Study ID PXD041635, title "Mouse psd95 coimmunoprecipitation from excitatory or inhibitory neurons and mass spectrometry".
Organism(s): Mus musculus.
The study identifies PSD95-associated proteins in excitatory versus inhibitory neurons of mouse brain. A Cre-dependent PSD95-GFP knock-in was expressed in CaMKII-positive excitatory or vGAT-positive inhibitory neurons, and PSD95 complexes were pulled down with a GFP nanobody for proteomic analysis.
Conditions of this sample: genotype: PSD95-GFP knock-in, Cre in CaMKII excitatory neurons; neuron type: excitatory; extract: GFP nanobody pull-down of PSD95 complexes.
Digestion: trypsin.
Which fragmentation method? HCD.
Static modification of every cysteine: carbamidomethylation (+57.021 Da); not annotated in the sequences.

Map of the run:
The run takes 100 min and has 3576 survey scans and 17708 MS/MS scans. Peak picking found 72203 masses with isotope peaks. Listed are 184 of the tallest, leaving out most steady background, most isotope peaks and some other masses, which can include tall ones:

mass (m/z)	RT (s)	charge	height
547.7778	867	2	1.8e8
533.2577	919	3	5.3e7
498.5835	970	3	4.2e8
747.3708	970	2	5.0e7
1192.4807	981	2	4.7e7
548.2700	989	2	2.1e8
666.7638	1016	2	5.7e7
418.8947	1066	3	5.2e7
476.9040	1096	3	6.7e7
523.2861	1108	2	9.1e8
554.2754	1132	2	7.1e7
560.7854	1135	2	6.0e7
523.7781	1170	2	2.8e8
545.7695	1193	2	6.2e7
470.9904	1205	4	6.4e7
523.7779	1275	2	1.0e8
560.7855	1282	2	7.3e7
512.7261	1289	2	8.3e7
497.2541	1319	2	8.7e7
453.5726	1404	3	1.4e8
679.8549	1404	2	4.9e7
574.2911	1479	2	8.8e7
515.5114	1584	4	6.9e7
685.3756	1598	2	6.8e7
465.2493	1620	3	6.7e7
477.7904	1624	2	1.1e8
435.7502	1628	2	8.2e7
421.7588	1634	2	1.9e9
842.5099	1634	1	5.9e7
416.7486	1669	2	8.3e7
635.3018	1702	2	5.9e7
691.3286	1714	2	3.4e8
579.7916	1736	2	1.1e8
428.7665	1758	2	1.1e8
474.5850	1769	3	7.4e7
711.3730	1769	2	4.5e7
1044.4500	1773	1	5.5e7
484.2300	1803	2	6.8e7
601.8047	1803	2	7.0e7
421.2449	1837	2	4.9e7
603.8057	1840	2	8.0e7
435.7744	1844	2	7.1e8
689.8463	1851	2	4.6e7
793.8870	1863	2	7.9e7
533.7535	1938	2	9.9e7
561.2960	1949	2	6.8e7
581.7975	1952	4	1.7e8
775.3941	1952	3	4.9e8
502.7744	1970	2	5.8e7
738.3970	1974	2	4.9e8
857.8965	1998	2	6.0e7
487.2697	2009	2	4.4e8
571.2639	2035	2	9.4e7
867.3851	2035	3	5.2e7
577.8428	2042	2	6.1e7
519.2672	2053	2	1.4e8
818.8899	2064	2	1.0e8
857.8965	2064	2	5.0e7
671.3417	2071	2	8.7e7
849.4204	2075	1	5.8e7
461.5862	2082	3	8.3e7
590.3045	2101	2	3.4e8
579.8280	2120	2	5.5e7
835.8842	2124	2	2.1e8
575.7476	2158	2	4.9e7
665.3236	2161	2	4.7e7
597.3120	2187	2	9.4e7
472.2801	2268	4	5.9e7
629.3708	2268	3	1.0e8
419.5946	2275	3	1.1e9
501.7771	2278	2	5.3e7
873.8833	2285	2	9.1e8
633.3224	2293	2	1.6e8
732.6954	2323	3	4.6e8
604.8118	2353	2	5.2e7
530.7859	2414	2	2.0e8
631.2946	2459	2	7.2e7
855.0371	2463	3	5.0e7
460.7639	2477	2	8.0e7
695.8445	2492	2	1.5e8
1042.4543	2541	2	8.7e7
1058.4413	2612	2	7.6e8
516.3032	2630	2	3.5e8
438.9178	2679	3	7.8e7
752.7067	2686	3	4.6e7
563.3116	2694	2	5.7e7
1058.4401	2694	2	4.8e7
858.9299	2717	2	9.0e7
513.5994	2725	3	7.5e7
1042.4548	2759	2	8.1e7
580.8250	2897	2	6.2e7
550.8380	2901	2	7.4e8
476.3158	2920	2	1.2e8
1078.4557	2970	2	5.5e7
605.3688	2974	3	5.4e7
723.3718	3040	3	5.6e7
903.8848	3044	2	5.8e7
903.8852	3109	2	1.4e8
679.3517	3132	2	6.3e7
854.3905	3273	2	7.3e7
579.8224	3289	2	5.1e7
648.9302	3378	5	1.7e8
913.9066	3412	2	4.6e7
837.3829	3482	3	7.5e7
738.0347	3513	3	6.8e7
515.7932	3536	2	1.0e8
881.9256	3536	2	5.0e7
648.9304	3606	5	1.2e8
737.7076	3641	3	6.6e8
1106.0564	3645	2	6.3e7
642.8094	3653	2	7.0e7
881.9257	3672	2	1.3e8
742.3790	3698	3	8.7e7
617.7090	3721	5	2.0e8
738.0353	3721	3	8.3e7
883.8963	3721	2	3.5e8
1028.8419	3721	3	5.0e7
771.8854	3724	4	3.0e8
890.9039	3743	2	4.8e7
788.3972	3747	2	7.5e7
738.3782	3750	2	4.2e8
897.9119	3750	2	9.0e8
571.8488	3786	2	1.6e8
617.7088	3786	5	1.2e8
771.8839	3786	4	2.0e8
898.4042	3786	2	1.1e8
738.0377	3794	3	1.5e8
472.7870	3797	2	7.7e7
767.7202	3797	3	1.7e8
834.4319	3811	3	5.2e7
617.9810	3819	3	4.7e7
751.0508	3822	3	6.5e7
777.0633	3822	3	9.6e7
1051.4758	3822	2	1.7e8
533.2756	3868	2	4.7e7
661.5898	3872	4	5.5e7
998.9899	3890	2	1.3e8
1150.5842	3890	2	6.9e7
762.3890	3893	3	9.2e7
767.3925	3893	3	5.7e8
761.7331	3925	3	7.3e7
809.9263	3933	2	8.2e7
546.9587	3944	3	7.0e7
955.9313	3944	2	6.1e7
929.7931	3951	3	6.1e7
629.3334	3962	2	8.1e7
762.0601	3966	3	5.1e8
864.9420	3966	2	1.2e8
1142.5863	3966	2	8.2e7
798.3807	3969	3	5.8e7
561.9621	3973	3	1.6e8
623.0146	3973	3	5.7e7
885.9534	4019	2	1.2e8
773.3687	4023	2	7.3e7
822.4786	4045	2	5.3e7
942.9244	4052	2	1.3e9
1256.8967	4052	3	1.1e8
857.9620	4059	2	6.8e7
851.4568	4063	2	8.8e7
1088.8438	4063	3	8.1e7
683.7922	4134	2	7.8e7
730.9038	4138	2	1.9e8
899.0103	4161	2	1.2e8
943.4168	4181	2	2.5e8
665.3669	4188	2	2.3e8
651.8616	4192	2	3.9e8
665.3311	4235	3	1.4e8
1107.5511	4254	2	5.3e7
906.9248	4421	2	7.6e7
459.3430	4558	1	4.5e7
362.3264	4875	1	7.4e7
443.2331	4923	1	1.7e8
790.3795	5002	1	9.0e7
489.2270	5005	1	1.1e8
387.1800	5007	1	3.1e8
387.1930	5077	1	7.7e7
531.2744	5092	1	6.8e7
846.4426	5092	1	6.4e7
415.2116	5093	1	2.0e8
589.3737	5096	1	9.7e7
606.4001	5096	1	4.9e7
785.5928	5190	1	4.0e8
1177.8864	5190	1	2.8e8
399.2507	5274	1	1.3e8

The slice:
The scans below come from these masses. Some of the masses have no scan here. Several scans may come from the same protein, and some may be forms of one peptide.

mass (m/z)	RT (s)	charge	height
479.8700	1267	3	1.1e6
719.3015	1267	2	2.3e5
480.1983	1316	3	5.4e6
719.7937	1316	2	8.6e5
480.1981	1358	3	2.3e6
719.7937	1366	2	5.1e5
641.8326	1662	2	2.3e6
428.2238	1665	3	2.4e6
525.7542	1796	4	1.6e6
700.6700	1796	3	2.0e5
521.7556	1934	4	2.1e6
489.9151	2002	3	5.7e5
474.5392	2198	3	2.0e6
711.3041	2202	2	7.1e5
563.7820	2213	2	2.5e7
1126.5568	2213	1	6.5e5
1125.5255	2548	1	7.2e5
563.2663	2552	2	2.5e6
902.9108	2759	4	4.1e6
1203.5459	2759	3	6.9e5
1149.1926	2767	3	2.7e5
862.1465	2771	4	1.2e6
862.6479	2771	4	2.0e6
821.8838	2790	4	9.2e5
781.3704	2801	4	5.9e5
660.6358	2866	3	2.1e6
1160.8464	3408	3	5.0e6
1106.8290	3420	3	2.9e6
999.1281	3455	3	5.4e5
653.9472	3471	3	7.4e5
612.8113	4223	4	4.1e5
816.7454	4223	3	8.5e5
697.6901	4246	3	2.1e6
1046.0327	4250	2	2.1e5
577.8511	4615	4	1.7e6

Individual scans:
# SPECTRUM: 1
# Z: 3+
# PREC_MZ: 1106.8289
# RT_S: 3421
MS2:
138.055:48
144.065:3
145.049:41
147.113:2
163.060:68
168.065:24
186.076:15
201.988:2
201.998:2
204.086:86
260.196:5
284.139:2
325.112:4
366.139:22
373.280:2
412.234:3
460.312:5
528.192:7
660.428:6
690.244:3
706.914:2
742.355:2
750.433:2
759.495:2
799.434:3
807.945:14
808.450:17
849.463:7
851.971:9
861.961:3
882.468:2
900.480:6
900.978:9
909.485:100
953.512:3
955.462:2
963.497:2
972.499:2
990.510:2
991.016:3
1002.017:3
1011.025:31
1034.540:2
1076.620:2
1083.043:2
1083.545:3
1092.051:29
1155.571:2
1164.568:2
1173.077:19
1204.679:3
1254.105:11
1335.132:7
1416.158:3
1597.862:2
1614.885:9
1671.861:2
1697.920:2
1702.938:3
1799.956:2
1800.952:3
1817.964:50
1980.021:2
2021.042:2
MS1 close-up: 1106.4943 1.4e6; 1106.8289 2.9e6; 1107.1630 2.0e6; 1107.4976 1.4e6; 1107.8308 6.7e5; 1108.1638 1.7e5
ID: DSPWKQN(+1702.58)VSLSILK via the M+1 peak
Confidence in the match: high
From: Glutamate receptor ionotropic, NMDA 1 (Grin1, P35438)
Annotation: 138.055 = ox HexNAc fragment, 144.065 = ox HexNAc fragment, 147.113 = y1, 168.065 = ox HexNAc-2H2O, 186.076 = ox HexNAc-H2O, 204.086 = ox HexNAc, 260.196 = y2, 284.139 = internal PW, 366.139 = ox HexHexNAc, 373.280 = y3, 412.234 = internal PWK, 460.312 = y4, 528.192 = ox Hex2HexNAc, 660.428 = y6, 706.914 = y12^2, 742.355 = b6, 750.433 = y13^2, 759.495 = y7, 807.945 = Y0^2, 808.450 = Y0^2 isotope, 909.485 = Y1^2, 955.462 = b8, 1011.025 = Y2^2, 1092.051 = Y3^2, 1155.571 = b10, 1173.077 = Y4^2, 1254.105 = Y5^2, 1614.885 = Y0, 1817.964 = Y1, 2021.042 = Y2

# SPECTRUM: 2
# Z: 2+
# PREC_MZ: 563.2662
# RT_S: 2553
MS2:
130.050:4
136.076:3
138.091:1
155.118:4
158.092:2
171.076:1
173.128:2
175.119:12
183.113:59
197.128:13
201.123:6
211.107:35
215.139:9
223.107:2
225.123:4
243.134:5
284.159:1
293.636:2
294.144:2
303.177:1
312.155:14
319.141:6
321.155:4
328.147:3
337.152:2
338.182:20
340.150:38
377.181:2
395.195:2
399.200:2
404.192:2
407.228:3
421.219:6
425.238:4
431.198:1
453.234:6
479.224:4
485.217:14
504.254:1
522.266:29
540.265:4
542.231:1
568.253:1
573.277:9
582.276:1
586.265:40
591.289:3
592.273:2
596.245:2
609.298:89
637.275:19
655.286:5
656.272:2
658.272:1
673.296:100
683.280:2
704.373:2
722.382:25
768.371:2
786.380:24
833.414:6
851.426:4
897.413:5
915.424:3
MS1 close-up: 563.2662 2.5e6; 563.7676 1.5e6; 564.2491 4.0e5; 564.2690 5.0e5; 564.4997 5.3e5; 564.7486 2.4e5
ID: (-17.03)-QVELSTM(+15.99)YR
Confidence in the match: very high
From: Glutamate receptor ionotropic, NMDA 1 (Grin1, P35438)
Annotation: 136.076 = immonium Y, 158.092 = y1-NH3, 173.128 = internal LS-CO, 175.119 = y1, 183.113 = a2, 201.123 = internal LS, 211.107 = b2, 215.139 = internal EL-CO, 225.123 = internal EL-H2O, 243.134 = internal EL, 293.636 = y4^2, 312.155 = a3, 321.155 = y2-NH3, 328.147 = y5-H2O^2, 337.152 = y5^2, 338.182 = y2, 340.150 = b3, 421.219 = y3-CH4SO, 425.238 = a4, 453.234 = b4, 485.217 = y3, 522.266 = y4-CH4SO, 540.265 = b5, 568.253 = y4-H2O, 586.265 = y4, 609.298 = y5-CH4SO, 655.286 = y5-H2O, 656.272 = y5-NH3, 673.296 = y5, 722.382 = y6-CH4SO, 768.371 = y6-H2O, 786.380 = y6, 851.426 = y7-CH4SO, 897.413 = y7-H2O, 915.424 = y7

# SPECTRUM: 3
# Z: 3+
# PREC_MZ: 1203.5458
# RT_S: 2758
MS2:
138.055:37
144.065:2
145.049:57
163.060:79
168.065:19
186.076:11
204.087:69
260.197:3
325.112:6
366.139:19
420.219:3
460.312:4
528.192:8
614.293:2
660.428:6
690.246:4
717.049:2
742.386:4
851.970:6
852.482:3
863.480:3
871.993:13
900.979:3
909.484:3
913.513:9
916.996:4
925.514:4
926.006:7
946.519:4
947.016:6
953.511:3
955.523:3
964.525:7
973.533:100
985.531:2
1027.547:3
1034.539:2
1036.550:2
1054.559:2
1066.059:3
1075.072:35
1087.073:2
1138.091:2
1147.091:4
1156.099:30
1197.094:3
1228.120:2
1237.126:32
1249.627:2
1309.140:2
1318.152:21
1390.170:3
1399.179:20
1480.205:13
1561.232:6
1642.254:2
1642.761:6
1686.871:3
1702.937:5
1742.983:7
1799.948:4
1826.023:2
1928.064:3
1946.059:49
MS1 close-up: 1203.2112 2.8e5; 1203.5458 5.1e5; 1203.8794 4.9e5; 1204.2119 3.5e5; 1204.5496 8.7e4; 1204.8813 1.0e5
ID: KDSPWKQN(+1864.63)VSLSILK via the M+1 peak
Confidence in the match: high
From: Glutamate receptor ionotropic, NMDA 1 (Grin1, P35438)
Annotation: 138.055 = ox HexNAc fragment, 144.065 = ox HexNAc fragment, 168.065 = ox HexNAc-2H2O, 186.076 = ox HexNAc-H2O, 204.087 = ox HexNAc, 260.197 = y2, 366.139 = ox HexHexNAc, 460.312 = y4, 528.192 = ox Hex2HexNAc, 614.293 = b5, 660.428 = y6, 717.049 = Y2^3, 742.386 = b6, 871.993 = Y0^2, 973.533 = Y1^2, 1075.072 = Y2^2, 1156.099 = Y3^2, 1237.126 = Y4^2, 1318.152 = Y5^2, 1742.983 = Y0, 1946.059 = Y1

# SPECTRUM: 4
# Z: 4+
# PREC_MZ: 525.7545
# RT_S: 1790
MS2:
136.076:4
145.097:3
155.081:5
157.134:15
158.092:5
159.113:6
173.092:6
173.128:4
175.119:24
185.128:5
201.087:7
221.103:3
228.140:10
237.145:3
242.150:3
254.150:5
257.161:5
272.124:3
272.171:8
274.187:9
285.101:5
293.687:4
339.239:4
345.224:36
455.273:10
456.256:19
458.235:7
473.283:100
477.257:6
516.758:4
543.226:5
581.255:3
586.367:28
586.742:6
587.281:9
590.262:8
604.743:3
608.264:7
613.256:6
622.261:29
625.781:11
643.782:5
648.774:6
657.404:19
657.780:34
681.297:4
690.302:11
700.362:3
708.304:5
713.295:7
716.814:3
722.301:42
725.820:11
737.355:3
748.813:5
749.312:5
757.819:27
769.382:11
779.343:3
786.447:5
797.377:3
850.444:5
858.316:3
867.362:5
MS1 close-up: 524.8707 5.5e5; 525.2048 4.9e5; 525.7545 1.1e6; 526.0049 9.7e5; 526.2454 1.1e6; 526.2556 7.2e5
ID: HM(+15.99)EKHNYESAAEAIQAVR
Confidence in the match: very high
From: Glutamate receptor ionotropic, NMDA 1 (Grin1, P35438)
Annotation: 136.076 = immonium Y, 157.134 = internal AI-CO, 158.092 = y1-NH3, 173.092 = internal AE-CO, 175.119 = y1, 185.128 = internal AI, 201.087 = internal AE, 221.103 = b2-CH4SO, 237.145 = y4^2, 242.150 = internal IQ, 257.161 = y2-NH3, 272.124 = internal AAE, 274.187 = y2, 285.101 = b2, 293.687 = y5^2, 345.224 = y3, 455.273 = y4-H2O, 456.256 = y4-NH3, 473.283 = y4, 543.226 = b8^2, 586.367 = y5, 586.742 = b9^2, 613.256 = b10-H2O^2, 622.261 = b10^2, 648.774 = b11-H2O^2, 657.404 = y6, 657.780 = b11^2, 713.295 = b12-H2O^2, 722.301 = b12^2, 748.813 = b13-H2O^2, 749.312 = b13-NH3^2, 757.819 = b13^2, 786.447 = y7

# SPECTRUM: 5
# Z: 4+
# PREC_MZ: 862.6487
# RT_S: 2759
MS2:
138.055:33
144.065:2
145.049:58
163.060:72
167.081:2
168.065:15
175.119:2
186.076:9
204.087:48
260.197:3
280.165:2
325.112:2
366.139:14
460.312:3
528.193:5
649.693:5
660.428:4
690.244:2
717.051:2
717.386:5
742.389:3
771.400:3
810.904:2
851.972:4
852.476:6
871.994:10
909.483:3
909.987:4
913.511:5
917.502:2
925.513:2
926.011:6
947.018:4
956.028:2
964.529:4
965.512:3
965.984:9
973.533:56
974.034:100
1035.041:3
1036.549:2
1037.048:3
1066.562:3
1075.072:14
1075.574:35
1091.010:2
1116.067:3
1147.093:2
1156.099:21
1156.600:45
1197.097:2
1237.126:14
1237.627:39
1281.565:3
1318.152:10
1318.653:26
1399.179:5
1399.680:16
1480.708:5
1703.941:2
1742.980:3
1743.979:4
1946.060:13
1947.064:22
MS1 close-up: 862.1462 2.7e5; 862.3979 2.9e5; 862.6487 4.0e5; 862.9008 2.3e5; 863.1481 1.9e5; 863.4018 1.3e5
ID: KDSPWKQN(+1702.58)VSLSILK via the M+2 peak
Confidence in the match: high
From: Glutamate receptor ionotropic, NMDA 1 (Grin1, P35438)
Annotation: 138.055 = ox HexNAc fragment, 144.065 = ox HexNAc fragment, 168.065 = ox HexNAc-2H2O, 186.076 = ox HexNAc-H2O, 204.087 = ox HexNAc, 260.197 = y2, 366.139 = ox HexHexNAc, 460.312 = y4, 528.193 = ox Hex2HexNAc, 660.428 = y6, 717.051 = Y2^3, 717.386 = Y2^3 isotope, 742.389 = b6, 871.994 = Y0^2, 973.533 = Y1^2, 974.034 = Y1^2 isotope, 1075.072 = Y2^2, 1075.574 = Y2^2 isotope, 1156.099 = Y3^2, 1156.600 = Y3^2 isotope, 1237.126 = Y4^2, 1237.627 = Y4^2 isotope, 1318.152 = Y5^2, 1318.653 = Y5^2 isotope, 1742.980 = Y0, 1743.979 = Y0 isotope, 1946.060 = Y1, 1947.064 = Y1 isotope

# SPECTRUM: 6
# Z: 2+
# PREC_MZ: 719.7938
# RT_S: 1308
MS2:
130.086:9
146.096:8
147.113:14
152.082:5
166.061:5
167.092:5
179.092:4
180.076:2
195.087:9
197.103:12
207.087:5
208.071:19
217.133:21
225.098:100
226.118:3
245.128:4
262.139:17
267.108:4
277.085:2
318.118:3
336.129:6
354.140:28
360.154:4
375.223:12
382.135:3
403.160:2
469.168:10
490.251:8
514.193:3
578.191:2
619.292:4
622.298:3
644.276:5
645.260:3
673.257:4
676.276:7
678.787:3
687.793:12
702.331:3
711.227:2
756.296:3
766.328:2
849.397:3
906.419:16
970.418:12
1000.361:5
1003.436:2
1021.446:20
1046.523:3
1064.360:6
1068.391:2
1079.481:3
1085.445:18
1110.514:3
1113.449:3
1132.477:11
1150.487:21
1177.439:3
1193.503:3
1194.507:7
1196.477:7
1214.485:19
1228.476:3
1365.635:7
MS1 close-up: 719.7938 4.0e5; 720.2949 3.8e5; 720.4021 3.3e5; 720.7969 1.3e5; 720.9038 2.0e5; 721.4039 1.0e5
ID: SHEN(+0.98)GFM(+15.99)EDLDK
Confidence in the match: very high
From: Glutamate receptor ionotropic, NMDA 1 (Grin1, P35438)
Annotation: 130.086 = y1-NH3, 147.113 = y1, 197.103 = a2, 207.087 = b2-H2O, 225.098 = b2, 262.139 = y2, 267.108 = internal HE, 277.085 = internal M(+15.99)E, 336.129 = b3-H2O, 354.140 = b3, 375.223 = y3, 382.135 = internal HEN(+0.98), 469.168 = b4, 490.251 = y4, 619.292 = y5, 644.276 = y11-CH4SO^2, 645.260 = a6, 673.257 = b6, 676.276 = y11^2, 687.793 = precursor-CH4SO^2, 702.331 = y6-CH4SO, 756.296 = b7-CH4SO, 766.328 = y6, 849.397 = y7-CH4SO, 906.419 = y8-CH4SO, 970.418 = y8, 1000.361 = b9-CH4SO, 1021.446 = y9-CH4SO, 1064.360 = b9, 1085.445 = y9, 1113.449 = b10-CH4SO, 1150.487 = y10-CH4SO, 1177.439 = b10, 1196.477 = y10-H2O, 1214.485 = y10, 1228.476 = b11-CH4SO

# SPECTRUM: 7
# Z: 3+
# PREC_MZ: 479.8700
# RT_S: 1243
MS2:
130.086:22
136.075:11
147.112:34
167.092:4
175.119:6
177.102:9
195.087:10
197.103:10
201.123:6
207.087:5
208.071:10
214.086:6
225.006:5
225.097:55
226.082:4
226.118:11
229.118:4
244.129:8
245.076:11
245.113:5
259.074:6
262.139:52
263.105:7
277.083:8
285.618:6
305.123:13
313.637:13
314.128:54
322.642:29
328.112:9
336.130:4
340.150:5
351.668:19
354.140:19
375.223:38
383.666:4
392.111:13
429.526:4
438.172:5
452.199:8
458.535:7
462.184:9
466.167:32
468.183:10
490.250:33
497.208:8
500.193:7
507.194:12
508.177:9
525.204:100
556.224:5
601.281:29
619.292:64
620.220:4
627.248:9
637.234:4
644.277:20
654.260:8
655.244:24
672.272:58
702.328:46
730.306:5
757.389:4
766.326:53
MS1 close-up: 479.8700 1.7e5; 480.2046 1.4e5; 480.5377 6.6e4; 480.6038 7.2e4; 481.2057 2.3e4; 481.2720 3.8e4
Relative to scan 6, the neutral mass is about 0.98 Da lighter. Shared peaks include that scan's b2, b3, y1, y2, y3, y4, y5 and y6. Moved by the same mass: that scan's b4 to 468.183, b6 to 672.272.
ID: SHENGFM(+15.99)EDLDK
Confidence in the match: very high
From: Glutamate receptor ionotropic, NMDA 1 (Grin1, P35438)
Annotation: 130.086 = y1-NH3, 147.112 = y1, 197.103 = a2, 201.123 = internal DL-CO, 207.087 = b2-H2O, 225.097 = b2, 226.082 = b4-NH3^2, 229.118 = internal DL, 244.129 = y2-H2O, 245.076 = internal ED, 245.113 = y2-NH3, 259.074 = internal M(+15.99)E-H2O, 262.139 = y2, 263.105 = b5^2, 277.083 = internal M(+15.99)E, 336.130 = b3-H2O, 351.668 = y6-CH4SO^2, 354.140 = b3, 375.223 = y3, 383.666 = y6^2, 392.111 = internal M(+15.99)ED, 438.172 = internal HENG, 458.535 = precursor-CH4SO^3, 466.167 = b8-NH3^2, 468.183 = b4, 490.250 = y4, 497.208 = a5, 507.194 = b5-H2O, 508.177 = b5-NH3, 525.204 = b5, 601.281 = y5-H2O, 619.292 = y5, 644.277 = a6, 654.260 = b6-H2O, 655.244 = b6-NH3, 672.272 = b6, 702.328 = y6-CH4SO, 766.326 = y6

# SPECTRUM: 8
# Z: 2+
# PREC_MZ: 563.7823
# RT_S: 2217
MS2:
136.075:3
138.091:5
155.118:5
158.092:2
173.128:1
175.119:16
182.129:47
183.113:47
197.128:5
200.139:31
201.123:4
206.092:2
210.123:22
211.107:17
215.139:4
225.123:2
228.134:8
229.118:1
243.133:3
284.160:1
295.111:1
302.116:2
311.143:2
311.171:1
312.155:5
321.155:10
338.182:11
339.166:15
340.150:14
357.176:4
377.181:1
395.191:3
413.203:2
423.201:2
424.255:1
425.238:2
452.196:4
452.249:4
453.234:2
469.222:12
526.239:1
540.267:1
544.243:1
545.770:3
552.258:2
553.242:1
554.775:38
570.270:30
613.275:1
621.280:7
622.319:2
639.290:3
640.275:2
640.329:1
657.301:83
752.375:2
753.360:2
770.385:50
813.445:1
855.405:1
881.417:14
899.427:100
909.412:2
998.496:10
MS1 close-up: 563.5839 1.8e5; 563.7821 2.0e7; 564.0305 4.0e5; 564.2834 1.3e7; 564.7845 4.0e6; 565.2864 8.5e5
ID: QVELSTMYR
Confidence in the match: very high
From: Glutamate receptor ionotropic, NMDA 1 (Grin1, P35438)
Annotation: 136.075 = immonium Y, 158.092 = y1-NH3, 173.128 = internal LS-CO, 175.119 = y1, 183.113 = internal LS-H2O, 200.139 = a2, 201.123 = internal LS, 210.123 = b2-H2O, 211.107 = b2-NH3, 215.139 = internal EL-CO, 225.123 = internal EL-H2O, 228.134 = b2, 229.118 = internal VE, 243.133 = internal EL, 295.111 = internal MY, 321.155 = y2-NH3, 338.182 = y2, 339.166 = b3-H2O, 340.150 = b3-NH3, 357.176 = b3, 377.181 = y6-NH3^2, 452.196 = y3-NH3, 452.249 = b4-H2O, 453.234 = b4-NH3, 469.222 = y3, 540.267 = b5-NH3, 552.258 = y4-H2O, 553.242 = y4-NH3, 554.775 = precursor-H2O^2, 570.270 = y4, 639.290 = y5-H2O, 640.275 = y5-NH3, 640.329 = b6-H2O, 657.301 = y5, 752.375 = y6-H2O, 753.360 = y6-NH3, 770.385 = y6, 881.417 = y7-H2O, 899.427 = y7, 998.496 = y8

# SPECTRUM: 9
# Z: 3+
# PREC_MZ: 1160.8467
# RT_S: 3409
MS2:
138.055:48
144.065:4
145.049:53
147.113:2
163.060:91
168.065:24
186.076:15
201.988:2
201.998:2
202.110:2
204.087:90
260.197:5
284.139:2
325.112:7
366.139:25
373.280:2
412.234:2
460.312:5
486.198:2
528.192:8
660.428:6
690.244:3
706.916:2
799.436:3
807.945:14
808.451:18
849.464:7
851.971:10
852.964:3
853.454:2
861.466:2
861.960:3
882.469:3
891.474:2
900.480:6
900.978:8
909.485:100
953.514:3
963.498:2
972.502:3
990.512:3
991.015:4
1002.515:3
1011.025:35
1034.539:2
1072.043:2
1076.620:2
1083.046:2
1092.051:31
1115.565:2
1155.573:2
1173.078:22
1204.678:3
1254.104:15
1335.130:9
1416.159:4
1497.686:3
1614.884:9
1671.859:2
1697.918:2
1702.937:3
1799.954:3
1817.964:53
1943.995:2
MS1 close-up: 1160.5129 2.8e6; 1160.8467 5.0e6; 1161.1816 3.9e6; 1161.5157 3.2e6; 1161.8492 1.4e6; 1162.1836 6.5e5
ID: DSPWKQN(+1864.63)VSLSILK via the M+1 peak
Confidence in the match: high
From: Glutamate receptor ionotropic, NMDA 1 (Grin1, P35438)
Annotation: 138.055 = ox HexNAc fragment, 144.065 = ox HexNAc fragment, 147.113 = y1, 168.065 = ox HexNAc-2H2O, 186.076 = ox HexNAc-H2O, 204.087 = ox HexNAc, 260.197 = y2, 284.139 = internal PW, 366.139 = ox HexHexNAc, 373.280 = y3, 412.234 = internal PWK, 460.312 = y4, 486.198 = b4, 528.192 = ox Hex2HexNAc, 660.428 = y6, 706.916 = y12^2, 807.945 = Y0^2, 808.451 = Y0^2 isotope, 909.485 = Y1^2, 1011.025 = Y2^2, 1092.051 = Y3^2, 1155.573 = b10, 1173.078 = Y4^2, 1254.104 = Y5^2, 1614.884 = Y0, 1817.964 = Y1

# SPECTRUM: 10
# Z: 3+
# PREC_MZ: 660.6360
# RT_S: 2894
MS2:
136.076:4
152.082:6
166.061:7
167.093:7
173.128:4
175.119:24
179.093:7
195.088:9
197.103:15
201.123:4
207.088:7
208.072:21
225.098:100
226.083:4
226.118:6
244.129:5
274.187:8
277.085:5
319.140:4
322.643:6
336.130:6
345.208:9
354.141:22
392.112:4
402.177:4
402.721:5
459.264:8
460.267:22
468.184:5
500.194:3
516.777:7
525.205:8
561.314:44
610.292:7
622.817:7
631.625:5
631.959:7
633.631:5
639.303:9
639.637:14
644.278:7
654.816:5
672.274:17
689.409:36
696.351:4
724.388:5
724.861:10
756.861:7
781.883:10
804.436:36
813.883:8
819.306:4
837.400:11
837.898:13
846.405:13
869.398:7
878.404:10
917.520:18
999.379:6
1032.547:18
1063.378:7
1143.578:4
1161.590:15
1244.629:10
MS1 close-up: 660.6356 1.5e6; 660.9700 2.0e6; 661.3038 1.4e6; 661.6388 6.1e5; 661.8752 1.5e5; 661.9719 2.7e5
Compared with scan 7, this peptide measures about 542.30 Da heavier. The peaks in common include scan 7's b2, b3, b4, b5 and b6. Moved by the same mass: scan 7's y1 to 689.409 (y5 here), y2 to 804.436 (y6 here), y3 to 917.520 (y7 here), y4 to 1032.547 (y8 here), y5 to 1161.590 (y9 here).
ID: SHENGFM(+15.99)EDLDKTWVR
Confidence in the match: very high
From: Glutamate receptor ionotropic, NMDA 1 (Grin1, P35438)
Annotation: 175.119 = y1, 197.103 = a2, 207.088 = b2-H2O, 225.098 = b2, 226.083 = b4-NH3^2, 244.129 = internal DK, 274.187 = y2, 277.085 = internal M(+15.99)E, 319.140 = internal NGF, 336.130 = b3-H2O, 345.208 = y5^2, 354.141 = b3, 392.112 = internal M(+15.99)ED, 402.721 = y6^2, 459.264 = y7^2, 460.267 = y3, 468.184 = b4, 516.777 = y8^2, 525.205 = b5, 561.314 = y4, 622.817 = y10-CH4SO^2, 631.625 = y15^3, 631.959 = y15^3 isotope, 639.303 = precursor-CH4SO^3, 639.637 = precursor-CH4SO^3 isotope, 644.278 = a6, 654.816 = y10^2, 672.274 = b6, 689.409 = y5, 724.861 = y12-CH4SO^2, 756.861 = y12^2, 781.883 = y13-CH4SO^2, 804.436 = y6, 813.883 = y13^2, 819.306 = b7, 846.405 = y14-CH4SO^2, 869.398 = y14-H2O^2, 878.404 = y14^2, 917.520 = y7, 999.379 = b9-CH4SO, 1032.547 = y8, 1063.378 = b9, 1143.578 = y9-H2O, 1161.590 = y9, 1244.629 = y10-CH4SO

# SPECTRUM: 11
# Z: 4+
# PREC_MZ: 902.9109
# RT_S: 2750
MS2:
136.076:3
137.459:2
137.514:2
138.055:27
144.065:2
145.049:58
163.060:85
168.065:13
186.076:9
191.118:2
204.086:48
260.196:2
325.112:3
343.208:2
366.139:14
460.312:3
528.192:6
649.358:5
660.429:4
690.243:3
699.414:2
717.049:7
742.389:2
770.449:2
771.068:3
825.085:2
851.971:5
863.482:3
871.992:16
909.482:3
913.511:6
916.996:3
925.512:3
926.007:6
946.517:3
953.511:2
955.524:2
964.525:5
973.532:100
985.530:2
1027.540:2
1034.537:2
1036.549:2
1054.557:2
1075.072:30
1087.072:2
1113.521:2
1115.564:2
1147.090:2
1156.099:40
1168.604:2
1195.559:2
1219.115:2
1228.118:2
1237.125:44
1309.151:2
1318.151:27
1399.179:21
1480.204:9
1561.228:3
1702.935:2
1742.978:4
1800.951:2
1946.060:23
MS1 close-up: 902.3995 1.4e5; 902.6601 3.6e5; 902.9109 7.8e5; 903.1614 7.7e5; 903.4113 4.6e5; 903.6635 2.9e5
ID: KDSPWKQN(+1864.63)VSLSILK via the M+1 peak
Confidence in the match: high
From: Glutamate receptor ionotropic, NMDA 1 (Grin1, P35438)
Annotation: 138.055 = ox HexNAc fragment, 144.065 = ox HexNAc fragment, 168.065 = ox HexNAc-2H2O, 186.076 = ox HexNAc-H2O, 204.086 = ox HexNAc, 260.196 = y2, 366.139 = ox HexHexNAc, 460.312 = y4, 528.192 = ox Hex2HexNAc, 649.358 = Y1^3, 660.429 = y6, 717.049 = Y2^3, 742.389 = b6, 771.068 = Y3^3, 825.085 = Y4^3, 871.992 = Y0^2, 973.532 = Y1^2, 1075.072 = Y2^2, 1156.099 = Y3^2, 1237.125 = Y4^2, 1318.151 = Y5^2, 1742.978 = Y0, 1946.060 = Y1

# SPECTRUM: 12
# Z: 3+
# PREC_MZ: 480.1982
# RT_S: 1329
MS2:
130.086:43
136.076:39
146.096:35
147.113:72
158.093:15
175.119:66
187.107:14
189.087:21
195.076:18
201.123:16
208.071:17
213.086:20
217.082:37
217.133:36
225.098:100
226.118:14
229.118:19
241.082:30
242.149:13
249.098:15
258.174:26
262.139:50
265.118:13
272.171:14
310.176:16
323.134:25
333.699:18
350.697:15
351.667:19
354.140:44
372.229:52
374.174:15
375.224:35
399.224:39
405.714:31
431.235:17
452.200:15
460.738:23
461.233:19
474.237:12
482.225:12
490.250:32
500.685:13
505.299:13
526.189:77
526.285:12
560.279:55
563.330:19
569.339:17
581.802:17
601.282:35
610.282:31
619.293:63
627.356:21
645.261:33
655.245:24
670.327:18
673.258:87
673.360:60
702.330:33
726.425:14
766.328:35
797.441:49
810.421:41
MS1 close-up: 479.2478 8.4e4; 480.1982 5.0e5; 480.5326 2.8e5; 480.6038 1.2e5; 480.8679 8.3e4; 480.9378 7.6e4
The same neutral mass as scan 6, at another charge and at about the same time. Recurring here: scan 6's b3, b6, y1, y2, y3, y4, y5 and y6.
ID: SHEN(+0.98)GFM(+15.99)EDLDK
Confidence in the match: high
From: Glutamate receptor ionotropic, NMDA 1 (Grin1, P35438)
Annotation: 130.086 = y1-NH3, 147.113 = y1, 225.098 = b2, 262.139 = y2, 354.140 = b3, 375.224 = y3, 490.250 = y4, 526.189 = b5, 601.282 = y5-H2O, 619.293 = y5, 645.261 = a6, 655.245 = b6-H2O, 673.258 = b6, 702.330 = y6-CH4SO, 766.328 = y6

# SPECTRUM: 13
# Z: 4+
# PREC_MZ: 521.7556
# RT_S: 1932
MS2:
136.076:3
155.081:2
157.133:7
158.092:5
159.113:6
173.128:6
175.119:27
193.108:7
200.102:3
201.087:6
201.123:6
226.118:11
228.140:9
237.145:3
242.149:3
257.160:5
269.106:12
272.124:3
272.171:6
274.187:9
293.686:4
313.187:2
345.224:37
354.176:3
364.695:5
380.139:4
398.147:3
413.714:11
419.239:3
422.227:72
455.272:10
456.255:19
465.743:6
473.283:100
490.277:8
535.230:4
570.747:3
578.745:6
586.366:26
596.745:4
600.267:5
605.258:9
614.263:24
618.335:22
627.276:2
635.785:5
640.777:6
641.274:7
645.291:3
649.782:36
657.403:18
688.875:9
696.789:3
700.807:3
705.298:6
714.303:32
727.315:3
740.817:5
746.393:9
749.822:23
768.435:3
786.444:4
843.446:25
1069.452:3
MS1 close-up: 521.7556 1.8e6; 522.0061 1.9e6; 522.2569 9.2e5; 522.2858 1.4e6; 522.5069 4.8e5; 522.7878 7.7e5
Relative to scan 4, this peptide measures about 16.00 Da lighter. Shared peaks include scan 4's y2, y3, y4, y4^2, y5, y5^2, y6 and y7. Shifted by that mass, divided by the ion's charge: scan 4's b2 to 269.106, b8^2 to 535.230, b9^2 to 578.745, b10^2 to 614.263, b11^2 to 649.782.
ID: HMEKHNYESAAEAIQAVR
Confidence in the match: very high
From: Glutamate receptor ionotropic, NMDA 1 (Grin1, P35438)
Annotation: 136.076 = immonium Y, 158.092 = y1-NH3, 175.119 = y1, 200.102 = internal QA, 201.087 = internal AE, 237.145 = y4^2, 242.149 = internal IQ, 257.160 = y2-NH3, 269.106 = b2, 272.124 = internal AAE, 274.187 = y2, 293.686 = y5^2, 313.187 = internal AIQ, 345.224 = y3, 380.139 = b3-H2O, 398.147 = b3, 455.272 = y4-H2O, 456.255 = y4-NH3, 473.283 = y4, 535.230 = b8^2, 578.745 = b9^2, 586.366 = y5, 605.258 = b10-H2O^2, 614.263 = b10^2, 640.777 = b11-H2O^2, 641.274 = b11-NH3^2, 645.291 = b5-H2O, 649.782 = b11^2, 657.403 = y6, 705.298 = b12-H2O^2, 714.303 = b12^2, 740.817 = b13-H2O^2, 749.822 = b13^2, 768.435 = y7-H2O, 786.444 = y7, 1069.452 = b8
Probable co-eluting peptide: LSPQQAFPR, 2+, precursor 522.29. Ions: 201.123 = b2, 272.171 = y2, 419.239 = y3, 490.277 = y4, 618.335 = y5, 746.393 = y6, 843.446 = y7

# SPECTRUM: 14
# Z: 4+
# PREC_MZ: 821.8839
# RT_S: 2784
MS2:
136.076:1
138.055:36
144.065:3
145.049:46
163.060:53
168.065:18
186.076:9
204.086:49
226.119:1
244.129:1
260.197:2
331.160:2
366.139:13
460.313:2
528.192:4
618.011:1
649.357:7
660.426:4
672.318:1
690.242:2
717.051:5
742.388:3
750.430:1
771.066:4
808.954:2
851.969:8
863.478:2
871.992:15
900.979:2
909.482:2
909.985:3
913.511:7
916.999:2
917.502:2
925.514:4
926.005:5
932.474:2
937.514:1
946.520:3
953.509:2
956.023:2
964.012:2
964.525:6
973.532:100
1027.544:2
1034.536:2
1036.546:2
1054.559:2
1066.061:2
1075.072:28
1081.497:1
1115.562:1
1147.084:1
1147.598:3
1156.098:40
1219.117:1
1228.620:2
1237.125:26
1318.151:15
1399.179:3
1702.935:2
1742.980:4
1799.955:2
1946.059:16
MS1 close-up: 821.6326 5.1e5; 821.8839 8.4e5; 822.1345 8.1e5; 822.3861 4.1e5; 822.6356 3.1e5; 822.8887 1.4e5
ID: KDSPWKQN(+1540.53)VSLSILK via the M+1 peak
Confidence in the match: high
From: Glutamate receptor ionotropic, NMDA 1 (Grin1, P35438)
Annotation: 138.055 = ox HexNAc fragment, 144.065 = ox HexNAc fragment, 168.065 = ox HexNAc-2H2O, 186.076 = ox HexNAc-H2O, 204.086 = ox HexNAc, 226.119 = b2-H2O, 244.129 = b2, 260.197 = y2, 331.160 = b3, 366.139 = ox HexHexNAc, 460.313 = y4, 528.192 = ox Hex2HexNAc, 649.357 = Y1^3, 660.426 = y6, 717.051 = Y2^3, 742.388 = b6, 750.430 = y13^2, 771.066 = Y3^3, 871.992 = Y0^2, 973.532 = Y1^2, 1075.072 = Y2^2, 1156.098 = Y3^2, 1237.125 = Y4^2, 1318.151 = Y5^2, 1742.980 = Y0, 1946.059 = Y1

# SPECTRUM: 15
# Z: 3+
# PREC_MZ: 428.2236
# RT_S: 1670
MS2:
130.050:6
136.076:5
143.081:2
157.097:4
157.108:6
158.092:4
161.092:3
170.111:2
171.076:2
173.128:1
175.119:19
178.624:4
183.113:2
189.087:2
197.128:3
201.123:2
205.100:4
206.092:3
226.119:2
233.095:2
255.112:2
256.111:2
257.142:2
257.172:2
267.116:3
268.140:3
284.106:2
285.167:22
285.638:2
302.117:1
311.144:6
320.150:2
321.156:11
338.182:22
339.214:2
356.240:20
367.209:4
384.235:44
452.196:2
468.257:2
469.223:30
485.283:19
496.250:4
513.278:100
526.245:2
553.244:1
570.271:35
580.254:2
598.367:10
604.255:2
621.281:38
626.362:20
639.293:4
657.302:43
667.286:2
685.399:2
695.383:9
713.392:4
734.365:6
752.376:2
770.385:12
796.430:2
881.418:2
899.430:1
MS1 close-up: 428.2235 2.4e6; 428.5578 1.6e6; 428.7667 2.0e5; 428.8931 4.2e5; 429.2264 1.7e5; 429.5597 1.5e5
Compared with scan 8, this peptide measures about 156.10 Da heavier. The peaks in common include scan 8's y1, y2, y3, y4, y5, y6 and y7. Moved by the same mass: scan 8's b2 to 384.235 (b3 here), b3 to 513.278 (b4 here).
ID: RQVELSTMYR
Confidence in the match: very high
From: Glutamate receptor ionotropic, NMDA 1 (Grin1, P35438)
Annotation: 136.076 = immonium Y, 157.108 = y1-H2O, 158.092 = y1-NH3, 161.092 = internal ST-CO, 171.076 = internal ST-H2O, 173.128 = internal LS-CO, 175.119 = y1, 183.113 = internal LS-H2O, 189.087 = internal ST, 201.123 = internal LS, 205.100 = internal TM-CO, 233.095 = internal TM, 257.142 = b4^2, 257.172 = a2, 268.140 = b2-NH3, 285.167 = b2, 285.638 = y4^2, 320.150 = y5-H2O^2, 321.156 = y2-NH3, 338.182 = y2, 356.240 = a3, 367.209 = b3-NH3, 384.235 = b3, 452.196 = y3-NH3, 469.223 = y3, 485.283 = a4, 496.250 = b4-NH3, 513.278 = b4, 553.244 = y4-NH3, 570.271 = y4, 598.367 = a5, 626.362 = b5, 639.293 = y5-H2O, 657.302 = y5, 685.399 = a6, 695.383 = b6-H2O, 713.392 = b6, 752.376 = y6-H2O, 770.385 = y6, 796.430 = b7-H2O, 881.418 = y7-H2O, 899.430 = y7

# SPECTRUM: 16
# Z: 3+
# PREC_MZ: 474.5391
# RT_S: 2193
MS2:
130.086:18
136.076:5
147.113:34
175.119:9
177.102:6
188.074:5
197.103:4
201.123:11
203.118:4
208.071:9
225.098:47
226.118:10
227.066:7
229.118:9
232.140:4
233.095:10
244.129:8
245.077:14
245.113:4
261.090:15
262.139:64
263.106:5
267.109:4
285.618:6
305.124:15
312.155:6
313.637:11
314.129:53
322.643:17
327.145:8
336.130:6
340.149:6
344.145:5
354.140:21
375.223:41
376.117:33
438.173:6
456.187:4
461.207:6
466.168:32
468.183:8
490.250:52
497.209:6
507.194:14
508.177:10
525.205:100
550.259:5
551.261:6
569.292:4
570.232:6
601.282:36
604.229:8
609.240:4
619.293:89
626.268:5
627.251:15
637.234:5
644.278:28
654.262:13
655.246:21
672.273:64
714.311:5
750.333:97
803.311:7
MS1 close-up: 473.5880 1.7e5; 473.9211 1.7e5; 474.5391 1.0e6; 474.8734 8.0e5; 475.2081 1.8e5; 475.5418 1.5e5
Relative to scan 7, this peptide measures about 15.99 Da lighter. The peaks in common include scan 7's b5, b5^2, b6, y1, y2, y3, y4 and y5. Shifted by that mass: that scan's y6 to 750.333.
ID: SHENGFMEDLDK
Confidence in the match: very high
From: Glutamate receptor ionotropic, NMDA 1 (Grin1, P35438)
Annotation: 130.086 = y1-NH3, 147.113 = y1, 197.103 = a2, 201.123 = internal DL-CO, 225.098 = b2, 227.066 = internal ED-H2O, 229.118 = internal DL, 233.095 = internal ME-CO, 244.129 = y2-H2O, 245.077 = internal ED, 245.113 = y2-NH3, 261.090 = internal ME, 262.139 = y2, 263.106 = b5^2, 267.109 = internal HE, 336.130 = b3-H2O, 344.145 = internal DLD, 354.140 = b3, 375.223 = y3, 376.117 = internal MED, 438.173 = internal HENG, 468.183 = b4, 490.250 = y4, 497.209 = a5, 507.194 = b5-H2O, 508.177 = b5-NH3, 525.205 = b5, 601.282 = y5-H2O, 619.293 = y5, 644.278 = a6, 654.262 = b6-H2O, 655.246 = b6-NH3, 672.273 = b6, 750.333 = y6, 803.311 = b7

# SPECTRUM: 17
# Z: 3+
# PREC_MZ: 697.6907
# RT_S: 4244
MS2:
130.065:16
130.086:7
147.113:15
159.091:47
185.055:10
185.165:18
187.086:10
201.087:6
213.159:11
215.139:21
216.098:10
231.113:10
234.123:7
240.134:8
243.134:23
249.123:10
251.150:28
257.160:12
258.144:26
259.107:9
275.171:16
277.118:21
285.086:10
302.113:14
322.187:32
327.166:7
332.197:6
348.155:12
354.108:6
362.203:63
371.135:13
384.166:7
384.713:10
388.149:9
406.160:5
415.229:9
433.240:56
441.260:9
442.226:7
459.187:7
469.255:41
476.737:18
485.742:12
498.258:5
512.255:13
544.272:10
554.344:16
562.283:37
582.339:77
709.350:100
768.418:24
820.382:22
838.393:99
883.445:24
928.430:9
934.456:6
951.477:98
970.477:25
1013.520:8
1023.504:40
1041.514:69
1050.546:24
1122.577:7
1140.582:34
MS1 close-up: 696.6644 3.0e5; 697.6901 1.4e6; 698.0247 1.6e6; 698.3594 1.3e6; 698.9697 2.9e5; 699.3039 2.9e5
ID: LHAFIWDSAVLEFEASQK
Confidence in the match: very high
From: Glutamate receptor ionotropic, NMDA 1 (Grin1, P35438)
Annotation: 130.086 = y1-NH3, 147.113 = y1, 159.091 = immonium W, 185.165 = internal VL-CO, 201.087 = internal EA, 213.159 = internal VL, 215.139 = internal LE-CO, 216.098 = internal SQ, 243.134 = internal LE, 249.123 = internal EF-CO, 251.150 = b2, 257.160 = y2-H2O, 258.144 = y2-NH3, 259.107 = internal EF-H2O, 275.171 = y2, 277.118 = internal EF, 302.113 = internal WD, 322.187 = b3, 332.197 = internal AFI, 348.155 = internal FEA, 362.203 = y3, 384.713 = b6^2, 388.149 = internal EFE-H2O, 406.160 = internal EFE, 415.229 = y4-H2O, 433.240 = y4, 441.260 = a4, 442.226 = b7^2, 469.255 = b4, 476.737 = b8-H2O^2, 485.742 = b8^2, 512.255 = b9-H2O^2, 544.272 = y5-H2O, 554.344 = a5, 562.283 = y5, 582.339 = b5, 709.350 = y6, 768.418 = b6, 820.382 = y7-H2O, 838.393 = y7, 883.445 = b7, 934.456 = y8-NH3, 951.477 = y8, 970.477 = b8, 1013.520 = a9, 1023.504 = b9-H2O, 1041.514 = b9, 1050.546 = y9, 1122.577 = b10-H2O, 1140.582 = b10

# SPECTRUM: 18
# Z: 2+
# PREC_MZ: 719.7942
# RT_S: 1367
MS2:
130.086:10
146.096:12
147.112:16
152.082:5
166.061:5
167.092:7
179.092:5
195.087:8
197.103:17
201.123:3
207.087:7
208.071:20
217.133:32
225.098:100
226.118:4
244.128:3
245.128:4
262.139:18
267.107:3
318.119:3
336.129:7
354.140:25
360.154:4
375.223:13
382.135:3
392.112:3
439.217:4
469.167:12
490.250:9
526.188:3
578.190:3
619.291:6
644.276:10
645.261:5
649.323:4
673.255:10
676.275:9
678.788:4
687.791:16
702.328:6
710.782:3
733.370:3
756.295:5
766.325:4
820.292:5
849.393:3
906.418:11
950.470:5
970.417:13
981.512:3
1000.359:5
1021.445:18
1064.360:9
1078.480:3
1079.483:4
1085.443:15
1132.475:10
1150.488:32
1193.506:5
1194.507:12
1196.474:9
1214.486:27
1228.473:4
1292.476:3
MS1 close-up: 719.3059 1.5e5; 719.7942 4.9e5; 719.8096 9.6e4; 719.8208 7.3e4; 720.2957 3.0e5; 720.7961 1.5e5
Same precursor as scan 6. Recurring here: scan 6's y3, y4, y5, y6, y8, y9, y10 and y11^2.
ID: SHEN(+0.98)GFM(+15.99)EDLDK
Confidence in the match: very high
From: Glutamate receptor ionotropic, NMDA 1 (Grin1, P35438)
Annotation: 130.086 = y1-NH3, 147.112 = y1, 197.103 = a2, 207.087 = b2-H2O, 225.098 = b2, 244.128 = y2-H2O, 262.139 = y2, 267.107 = internal HE, 336.129 = b3-H2O, 354.140 = b3, 375.223 = y3, 382.135 = internal HEN(+0.98), 392.112 = internal M(+15.99)ED, 469.167 = b4, 490.250 = y4, 526.188 = b5, 619.291 = y5, 644.276 = y11-CH4SO^2, 645.261 = a6, 673.255 = b6, 676.275 = y11^2, 687.791 = precursor-CH4SO^2, 702.328 = y6-CH4SO, 710.782 = precursor-H2O^2, 756.295 = b7-CH4SO, 766.325 = y6, 820.292 = b7, 849.393 = y7-CH4SO, 906.418 = y8-CH4SO, 970.417 = y8, 1000.359 = b9-CH4SO, 1021.445 = y9-CH4SO, 1064.360 = b9, 1085.443 = y9, 1150.488 = y10-CH4SO, 1196.474 = y10-H2O, 1214.486 = y10, 1228.473 = b11-CH4SO, 1292.476 = b11

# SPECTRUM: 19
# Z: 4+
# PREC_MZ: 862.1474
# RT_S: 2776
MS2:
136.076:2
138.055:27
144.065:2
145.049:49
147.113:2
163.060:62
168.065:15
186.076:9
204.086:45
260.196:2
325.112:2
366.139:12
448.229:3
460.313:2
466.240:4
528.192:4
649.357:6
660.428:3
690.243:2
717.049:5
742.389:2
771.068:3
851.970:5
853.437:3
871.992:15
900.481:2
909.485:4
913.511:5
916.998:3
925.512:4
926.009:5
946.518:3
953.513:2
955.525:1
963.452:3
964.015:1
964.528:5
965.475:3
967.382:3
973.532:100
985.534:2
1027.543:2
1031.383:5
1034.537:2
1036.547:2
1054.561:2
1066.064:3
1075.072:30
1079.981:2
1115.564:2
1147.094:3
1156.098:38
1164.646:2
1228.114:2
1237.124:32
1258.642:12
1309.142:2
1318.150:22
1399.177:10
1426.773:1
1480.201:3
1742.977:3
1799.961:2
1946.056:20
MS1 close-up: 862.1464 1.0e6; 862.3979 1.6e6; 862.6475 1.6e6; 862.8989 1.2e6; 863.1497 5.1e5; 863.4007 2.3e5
ID: KDSPWKQN(+1702.58)VSLSILK
Confidence in the match: high
From: Glutamate receptor ionotropic, NMDA 1 (Grin1, P35438)
Annotation: 138.055 = ox HexNAc fragment, 144.065 = ox HexNAc fragment, 147.113 = y1, 168.065 = ox HexNAc-2H2O, 186.076 = ox HexNAc-H2O, 204.086 = ox HexNAc, 260.196 = y2, 366.139 = ox HexHexNAc, 460.313 = y4, 528.192 = ox Hex2HexNAc, 649.357 = Y1^3, 660.428 = y6, 717.049 = Y2^3, 742.389 = b6, 771.068 = Y3^3, 871.992 = Y0^2, 973.532 = Y1^2, 1075.072 = Y2^2, 1156.098 = Y3^2, 1237.124 = Y4^2, 1318.150 = Y5^2, 1742.977 = Y0, 1946.056 = Y1

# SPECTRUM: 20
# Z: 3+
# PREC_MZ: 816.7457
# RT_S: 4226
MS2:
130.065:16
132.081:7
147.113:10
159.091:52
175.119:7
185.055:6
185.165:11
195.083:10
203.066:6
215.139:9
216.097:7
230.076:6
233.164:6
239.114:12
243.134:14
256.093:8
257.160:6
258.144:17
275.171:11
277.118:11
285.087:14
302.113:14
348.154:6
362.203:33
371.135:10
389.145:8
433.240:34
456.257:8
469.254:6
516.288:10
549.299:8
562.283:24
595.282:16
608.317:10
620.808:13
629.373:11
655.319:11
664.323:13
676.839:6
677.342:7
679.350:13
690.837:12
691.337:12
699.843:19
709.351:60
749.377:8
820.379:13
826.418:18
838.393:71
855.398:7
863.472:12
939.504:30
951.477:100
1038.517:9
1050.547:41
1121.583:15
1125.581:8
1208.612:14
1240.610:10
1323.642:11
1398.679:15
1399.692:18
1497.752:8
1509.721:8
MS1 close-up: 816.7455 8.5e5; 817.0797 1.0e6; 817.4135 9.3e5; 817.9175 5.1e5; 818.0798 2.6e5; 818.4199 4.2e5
Relative to scan 17, the neutral mass is about 357.16 Da heavier. Shared peaks include that scan's y2, y3, y4, y5, y6, y7, y8 and y9. Shifted by that mass: that scan's b2 to 608.317 (b5 here), b3 to 679.350 (b6 here), b4 to 826.418 (b7 here), b5 to 939.504 (b8 here), b6 to 1125.581 (b9 here).
ID: DNKLHAFIWDSAVLEFEASQK
Confidence in the match: very high
From: Glutamate receptor ionotropic, NMDA 1 (Grin1, P35438)
Annotation: 147.113 = y1, 159.091 = immonium W, 185.055 = internal DS-H2O, 203.066 = internal DS, 215.139 = internal LE-CO, 216.097 = internal SQ, 230.076 = b2, 243.134 = internal LE, 257.160 = y2-H2O, 258.144 = y2-NH3, 275.171 = y2, 277.118 = internal EF, 302.113 = internal WD, 348.154 = internal FEA, 362.203 = y3, 371.135 = internal WDS-H2O, 389.145 = internal WDS, 433.240 = y4, 469.254 = internal LHAF, 562.283 = y5, 608.317 = b5, 620.808 = b10^2, 655.319 = b11-H2O^2, 664.323 = b11^2, 679.350 = b6, 690.837 = b12-H2O^2, 691.337 = y6-H2O, 699.843 = b12^2, 709.351 = y6, 749.377 = b13^2, 820.379 = y7-H2O, 826.418 = b7, 838.393 = y7, 939.504 = b8, 951.477 = y8, 1050.547 = y9, 1121.583 = y10, 1125.581 = b9, 1208.612 = y11, 1240.610 = b10, 1323.642 = y12, 1398.679 = b12, 1399.692 = b12 isotope, 1497.752 = b13, 1509.721 = y13

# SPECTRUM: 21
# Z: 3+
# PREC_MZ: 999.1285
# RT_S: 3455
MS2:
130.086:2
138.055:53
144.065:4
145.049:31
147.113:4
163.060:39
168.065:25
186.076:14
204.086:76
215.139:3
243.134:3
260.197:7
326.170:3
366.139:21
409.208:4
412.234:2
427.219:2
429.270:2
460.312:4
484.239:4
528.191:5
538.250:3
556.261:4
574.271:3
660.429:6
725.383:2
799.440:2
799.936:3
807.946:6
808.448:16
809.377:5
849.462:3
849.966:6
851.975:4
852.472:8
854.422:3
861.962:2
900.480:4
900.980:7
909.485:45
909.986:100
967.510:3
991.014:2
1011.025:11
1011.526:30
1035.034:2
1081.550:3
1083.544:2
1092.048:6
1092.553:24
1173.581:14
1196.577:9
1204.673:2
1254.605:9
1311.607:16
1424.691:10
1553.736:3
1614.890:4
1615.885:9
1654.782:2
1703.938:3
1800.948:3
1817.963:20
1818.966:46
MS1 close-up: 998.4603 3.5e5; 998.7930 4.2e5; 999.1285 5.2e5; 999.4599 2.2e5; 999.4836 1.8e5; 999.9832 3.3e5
ID: DSPWKQN(+1378.48)VSLSILK via the M+2 peak
Confidence in the match: high
From: Glutamate receptor ionotropic, NMDA 1 (Grin1, P35438)
Annotation: 130.086 = y1-NH3, 138.055 = ox HexNAc fragment, 144.065 = ox HexNAc fragment, 147.113 = y1, 168.065 = ox HexNAc-2H2O, 186.076 = ox HexNAc-H2O, 204.086 = ox HexNAc, 260.197 = y2, 366.139 = ox HexHexNAc, 412.234 = internal PWK, 460.312 = y4, 528.191 = ox Hex2HexNAc, 660.429 = y6, 807.946 = Y0^2, 808.448 = Y0^2 isotope, 909.485 = Y1^2, 909.986 = Y1^2 isotope, 1011.025 = Y2^2, 1011.526 = Y2^2 isotope, 1092.048 = Y3^2, 1092.553 = Y3^2 isotope, 1614.890 = Y0, 1615.885 = Y0 isotope, 1817.963 = Y1, 1818.966 = Y1 isotope

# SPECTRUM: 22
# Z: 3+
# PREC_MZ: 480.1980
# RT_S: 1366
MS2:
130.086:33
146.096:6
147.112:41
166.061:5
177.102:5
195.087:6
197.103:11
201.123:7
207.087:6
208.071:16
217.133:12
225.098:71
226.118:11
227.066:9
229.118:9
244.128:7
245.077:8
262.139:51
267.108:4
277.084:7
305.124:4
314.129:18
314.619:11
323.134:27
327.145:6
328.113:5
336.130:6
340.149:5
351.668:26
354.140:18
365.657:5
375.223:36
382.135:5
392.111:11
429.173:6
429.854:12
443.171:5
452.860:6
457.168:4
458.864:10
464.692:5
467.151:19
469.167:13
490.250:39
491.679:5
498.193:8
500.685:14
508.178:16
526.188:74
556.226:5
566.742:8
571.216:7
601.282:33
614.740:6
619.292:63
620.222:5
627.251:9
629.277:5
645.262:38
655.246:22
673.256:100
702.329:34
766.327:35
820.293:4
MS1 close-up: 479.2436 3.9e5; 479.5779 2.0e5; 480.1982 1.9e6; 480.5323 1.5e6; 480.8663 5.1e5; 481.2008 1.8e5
Same precursor as scan 12. Recurring here: that scan's b5, b6, y1, y2, y3, y4, y5 and y6.
ID: SHEN(+0.98)GFM(+15.99)EDLDK
Confidence in the match: very high
From: Glutamate receptor ionotropic, NMDA 1 (Grin1, P35438)
Annotation: 130.086 = y1-NH3, 147.112 = y1, 197.103 = a2, 201.123 = internal DL-CO, 207.087 = b2-H2O, 225.098 = b2, 227.066 = internal EN(+0.98)-H2O, 229.118 = internal DL, 244.128 = y2-H2O, 245.077 = internal EN(+0.98), 262.139 = y2, 267.108 = internal HE, 277.084 = internal M(+15.99)E, 336.130 = b3-H2O, 354.140 = b3, 375.223 = y3, 382.135 = internal HEN(+0.98), 392.111 = internal M(+15.99)ED, 458.864 = precursor-CH4SO^3, 469.167 = b4, 490.250 = y4, 498.193 = a5, 508.178 = b5-H2O, 526.188 = b5, 601.282 = y5-H2O, 619.292 = y5, 645.262 = a6, 655.246 = b6-H2O, 673.256 = b6, 702.329 = y6-CH4SO, 766.327 = y6, 820.293 = b7

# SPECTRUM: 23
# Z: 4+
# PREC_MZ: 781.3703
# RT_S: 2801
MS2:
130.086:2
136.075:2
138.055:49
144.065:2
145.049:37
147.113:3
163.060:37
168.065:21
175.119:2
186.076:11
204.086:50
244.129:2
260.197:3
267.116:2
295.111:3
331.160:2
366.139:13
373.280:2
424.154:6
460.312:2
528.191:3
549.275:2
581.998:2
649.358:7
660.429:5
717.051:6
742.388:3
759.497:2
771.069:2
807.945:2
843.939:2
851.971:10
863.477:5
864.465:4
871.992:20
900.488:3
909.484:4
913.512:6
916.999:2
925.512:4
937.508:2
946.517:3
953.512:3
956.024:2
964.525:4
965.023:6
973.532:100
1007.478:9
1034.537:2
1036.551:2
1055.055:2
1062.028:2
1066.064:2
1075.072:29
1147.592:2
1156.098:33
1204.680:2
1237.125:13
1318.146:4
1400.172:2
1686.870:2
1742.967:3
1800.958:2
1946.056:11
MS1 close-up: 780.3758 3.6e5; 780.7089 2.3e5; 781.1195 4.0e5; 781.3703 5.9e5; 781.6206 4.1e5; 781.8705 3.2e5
ID: KDSPWKQN(+1378.48)VSLSILK via the M+1 peak
Confidence in the match: high
From: Glutamate receptor ionotropic, NMDA 1 (Grin1, P35438)
Annotation: 130.086 = y1-NH3, 138.055 = ox HexNAc fragment, 144.065 = ox HexNAc fragment, 147.113 = y1, 168.065 = ox HexNAc-2H2O, 186.076 = ox HexNAc-H2O, 204.086 = ox HexNAc, 244.129 = b2, 260.197 = y2, 331.160 = b3, 366.139 = ox HexHexNAc, 373.280 = y3, 460.312 = y4, 528.191 = ox Hex2HexNAc, 649.358 = Y1^3, 660.429 = y6, 717.051 = Y2^3, 742.388 = b6, 759.497 = y7, 771.069 = Y3^3, 807.945 = y14^2, 871.992 = Y0^2, 973.532 = Y1^2, 1075.072 = Y2^2, 1156.098 = Y3^2, 1237.125 = Y4^2, 1318.146 = Y5^2, 1742.967 = Y0, 1946.056 = Y1

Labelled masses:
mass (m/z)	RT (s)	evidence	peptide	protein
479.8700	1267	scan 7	SHENGFM(+15.99)EDLDK	Grin1
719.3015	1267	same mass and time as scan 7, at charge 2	SHENGFM(+15.99)EDLDK	Grin1
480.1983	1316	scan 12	SHEN(+0.98)GFM(+15.99)EDLDK	Grin1
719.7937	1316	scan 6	SHEN(+0.98)GFM(+15.99)EDLDK	Grin1
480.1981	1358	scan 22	SHEN(+0.98)GFM(+15.99)EDLDK	Grin1
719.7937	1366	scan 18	SHEN(+0.98)GFM(+15.99)EDLDK	Grin1
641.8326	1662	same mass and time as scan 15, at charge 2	RQVELSTMYR	Grin1
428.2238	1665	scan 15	RQVELSTMYR	Grin1
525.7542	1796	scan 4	HM(+15.99)EKHNYESAAEAIQAVR	Grin1
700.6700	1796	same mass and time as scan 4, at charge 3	HM(+15.99)EKHNYESAAEAIQAVR	Grin1
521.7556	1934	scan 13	HMEKHNYESAAEAIQAVR	Grin1
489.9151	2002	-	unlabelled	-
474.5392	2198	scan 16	SHENGFMEDLDK	Grin1
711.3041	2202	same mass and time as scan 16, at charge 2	SHENGFMEDLDK	Grin1
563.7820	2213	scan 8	QVELSTMYR	Grin1
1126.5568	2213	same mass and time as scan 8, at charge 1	QVELSTMYR	Grin1
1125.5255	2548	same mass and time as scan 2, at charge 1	(-17.03)-QVELSTM(+15.99)YR	Grin1
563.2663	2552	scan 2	(-17.03)-QVELSTM(+15.99)YR	Grin1
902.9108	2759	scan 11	KDSPWKQN(+1864.63)VSLSILK via the M+1 peak	Grin1
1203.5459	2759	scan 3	KDSPWKQN(+1864.63)VSLSILK via the M+1 peak	Grin1
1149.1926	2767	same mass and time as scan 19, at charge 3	KDSPWKQN(+1702.58)VSLSILK	Grin1
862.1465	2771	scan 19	KDSPWKQN(+1702.58)VSLSILK	Grin1
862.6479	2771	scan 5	KDSPWKQN(+1702.58)VSLSILK via the M+2 peak	Grin1
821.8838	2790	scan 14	KDSPWKQN(+1540.53)VSLSILK via the M+1 peak	Grin1
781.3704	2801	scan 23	KDSPWKQN(+1378.48)VSLSILK via the M+1 peak	Grin1
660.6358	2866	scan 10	SHENGFM(+15.99)EDLDKTWVR	Grin1
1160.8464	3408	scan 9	DSPWKQN(+1864.63)VSLSILK via the M+1 peak	Grin1
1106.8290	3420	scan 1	DSPWKQN(+1702.58)VSLSILK via the M+1 peak	Grin1
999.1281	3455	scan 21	DSPWKQN(+1378.48)VSLSILK via the M+2 peak	Grin1
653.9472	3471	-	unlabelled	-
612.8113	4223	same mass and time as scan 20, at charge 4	DNKLHAFIWDSAVLEFEASQK	Grin1
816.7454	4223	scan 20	DNKLHAFIWDSAVLEFEASQK	Grin1
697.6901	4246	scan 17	LHAFIWDSAVLEFEASQK	Grin1
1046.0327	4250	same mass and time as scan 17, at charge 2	LHAFIWDSAVLEFEASQK	Grin1
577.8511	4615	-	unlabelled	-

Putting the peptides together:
- Scans 1, 2, 3, 4, 5, 6, 7, 8, 9, 10, 11, 12, 13, 14, 15, 16, 17, 18, 19, 20, 21, 22 and 23: 9 peptides of Glutamate receptor ionotropic, NMDA 1 (Grin1, P35438). These scans cover residues 695-743 and 764-794 of its 938 residues.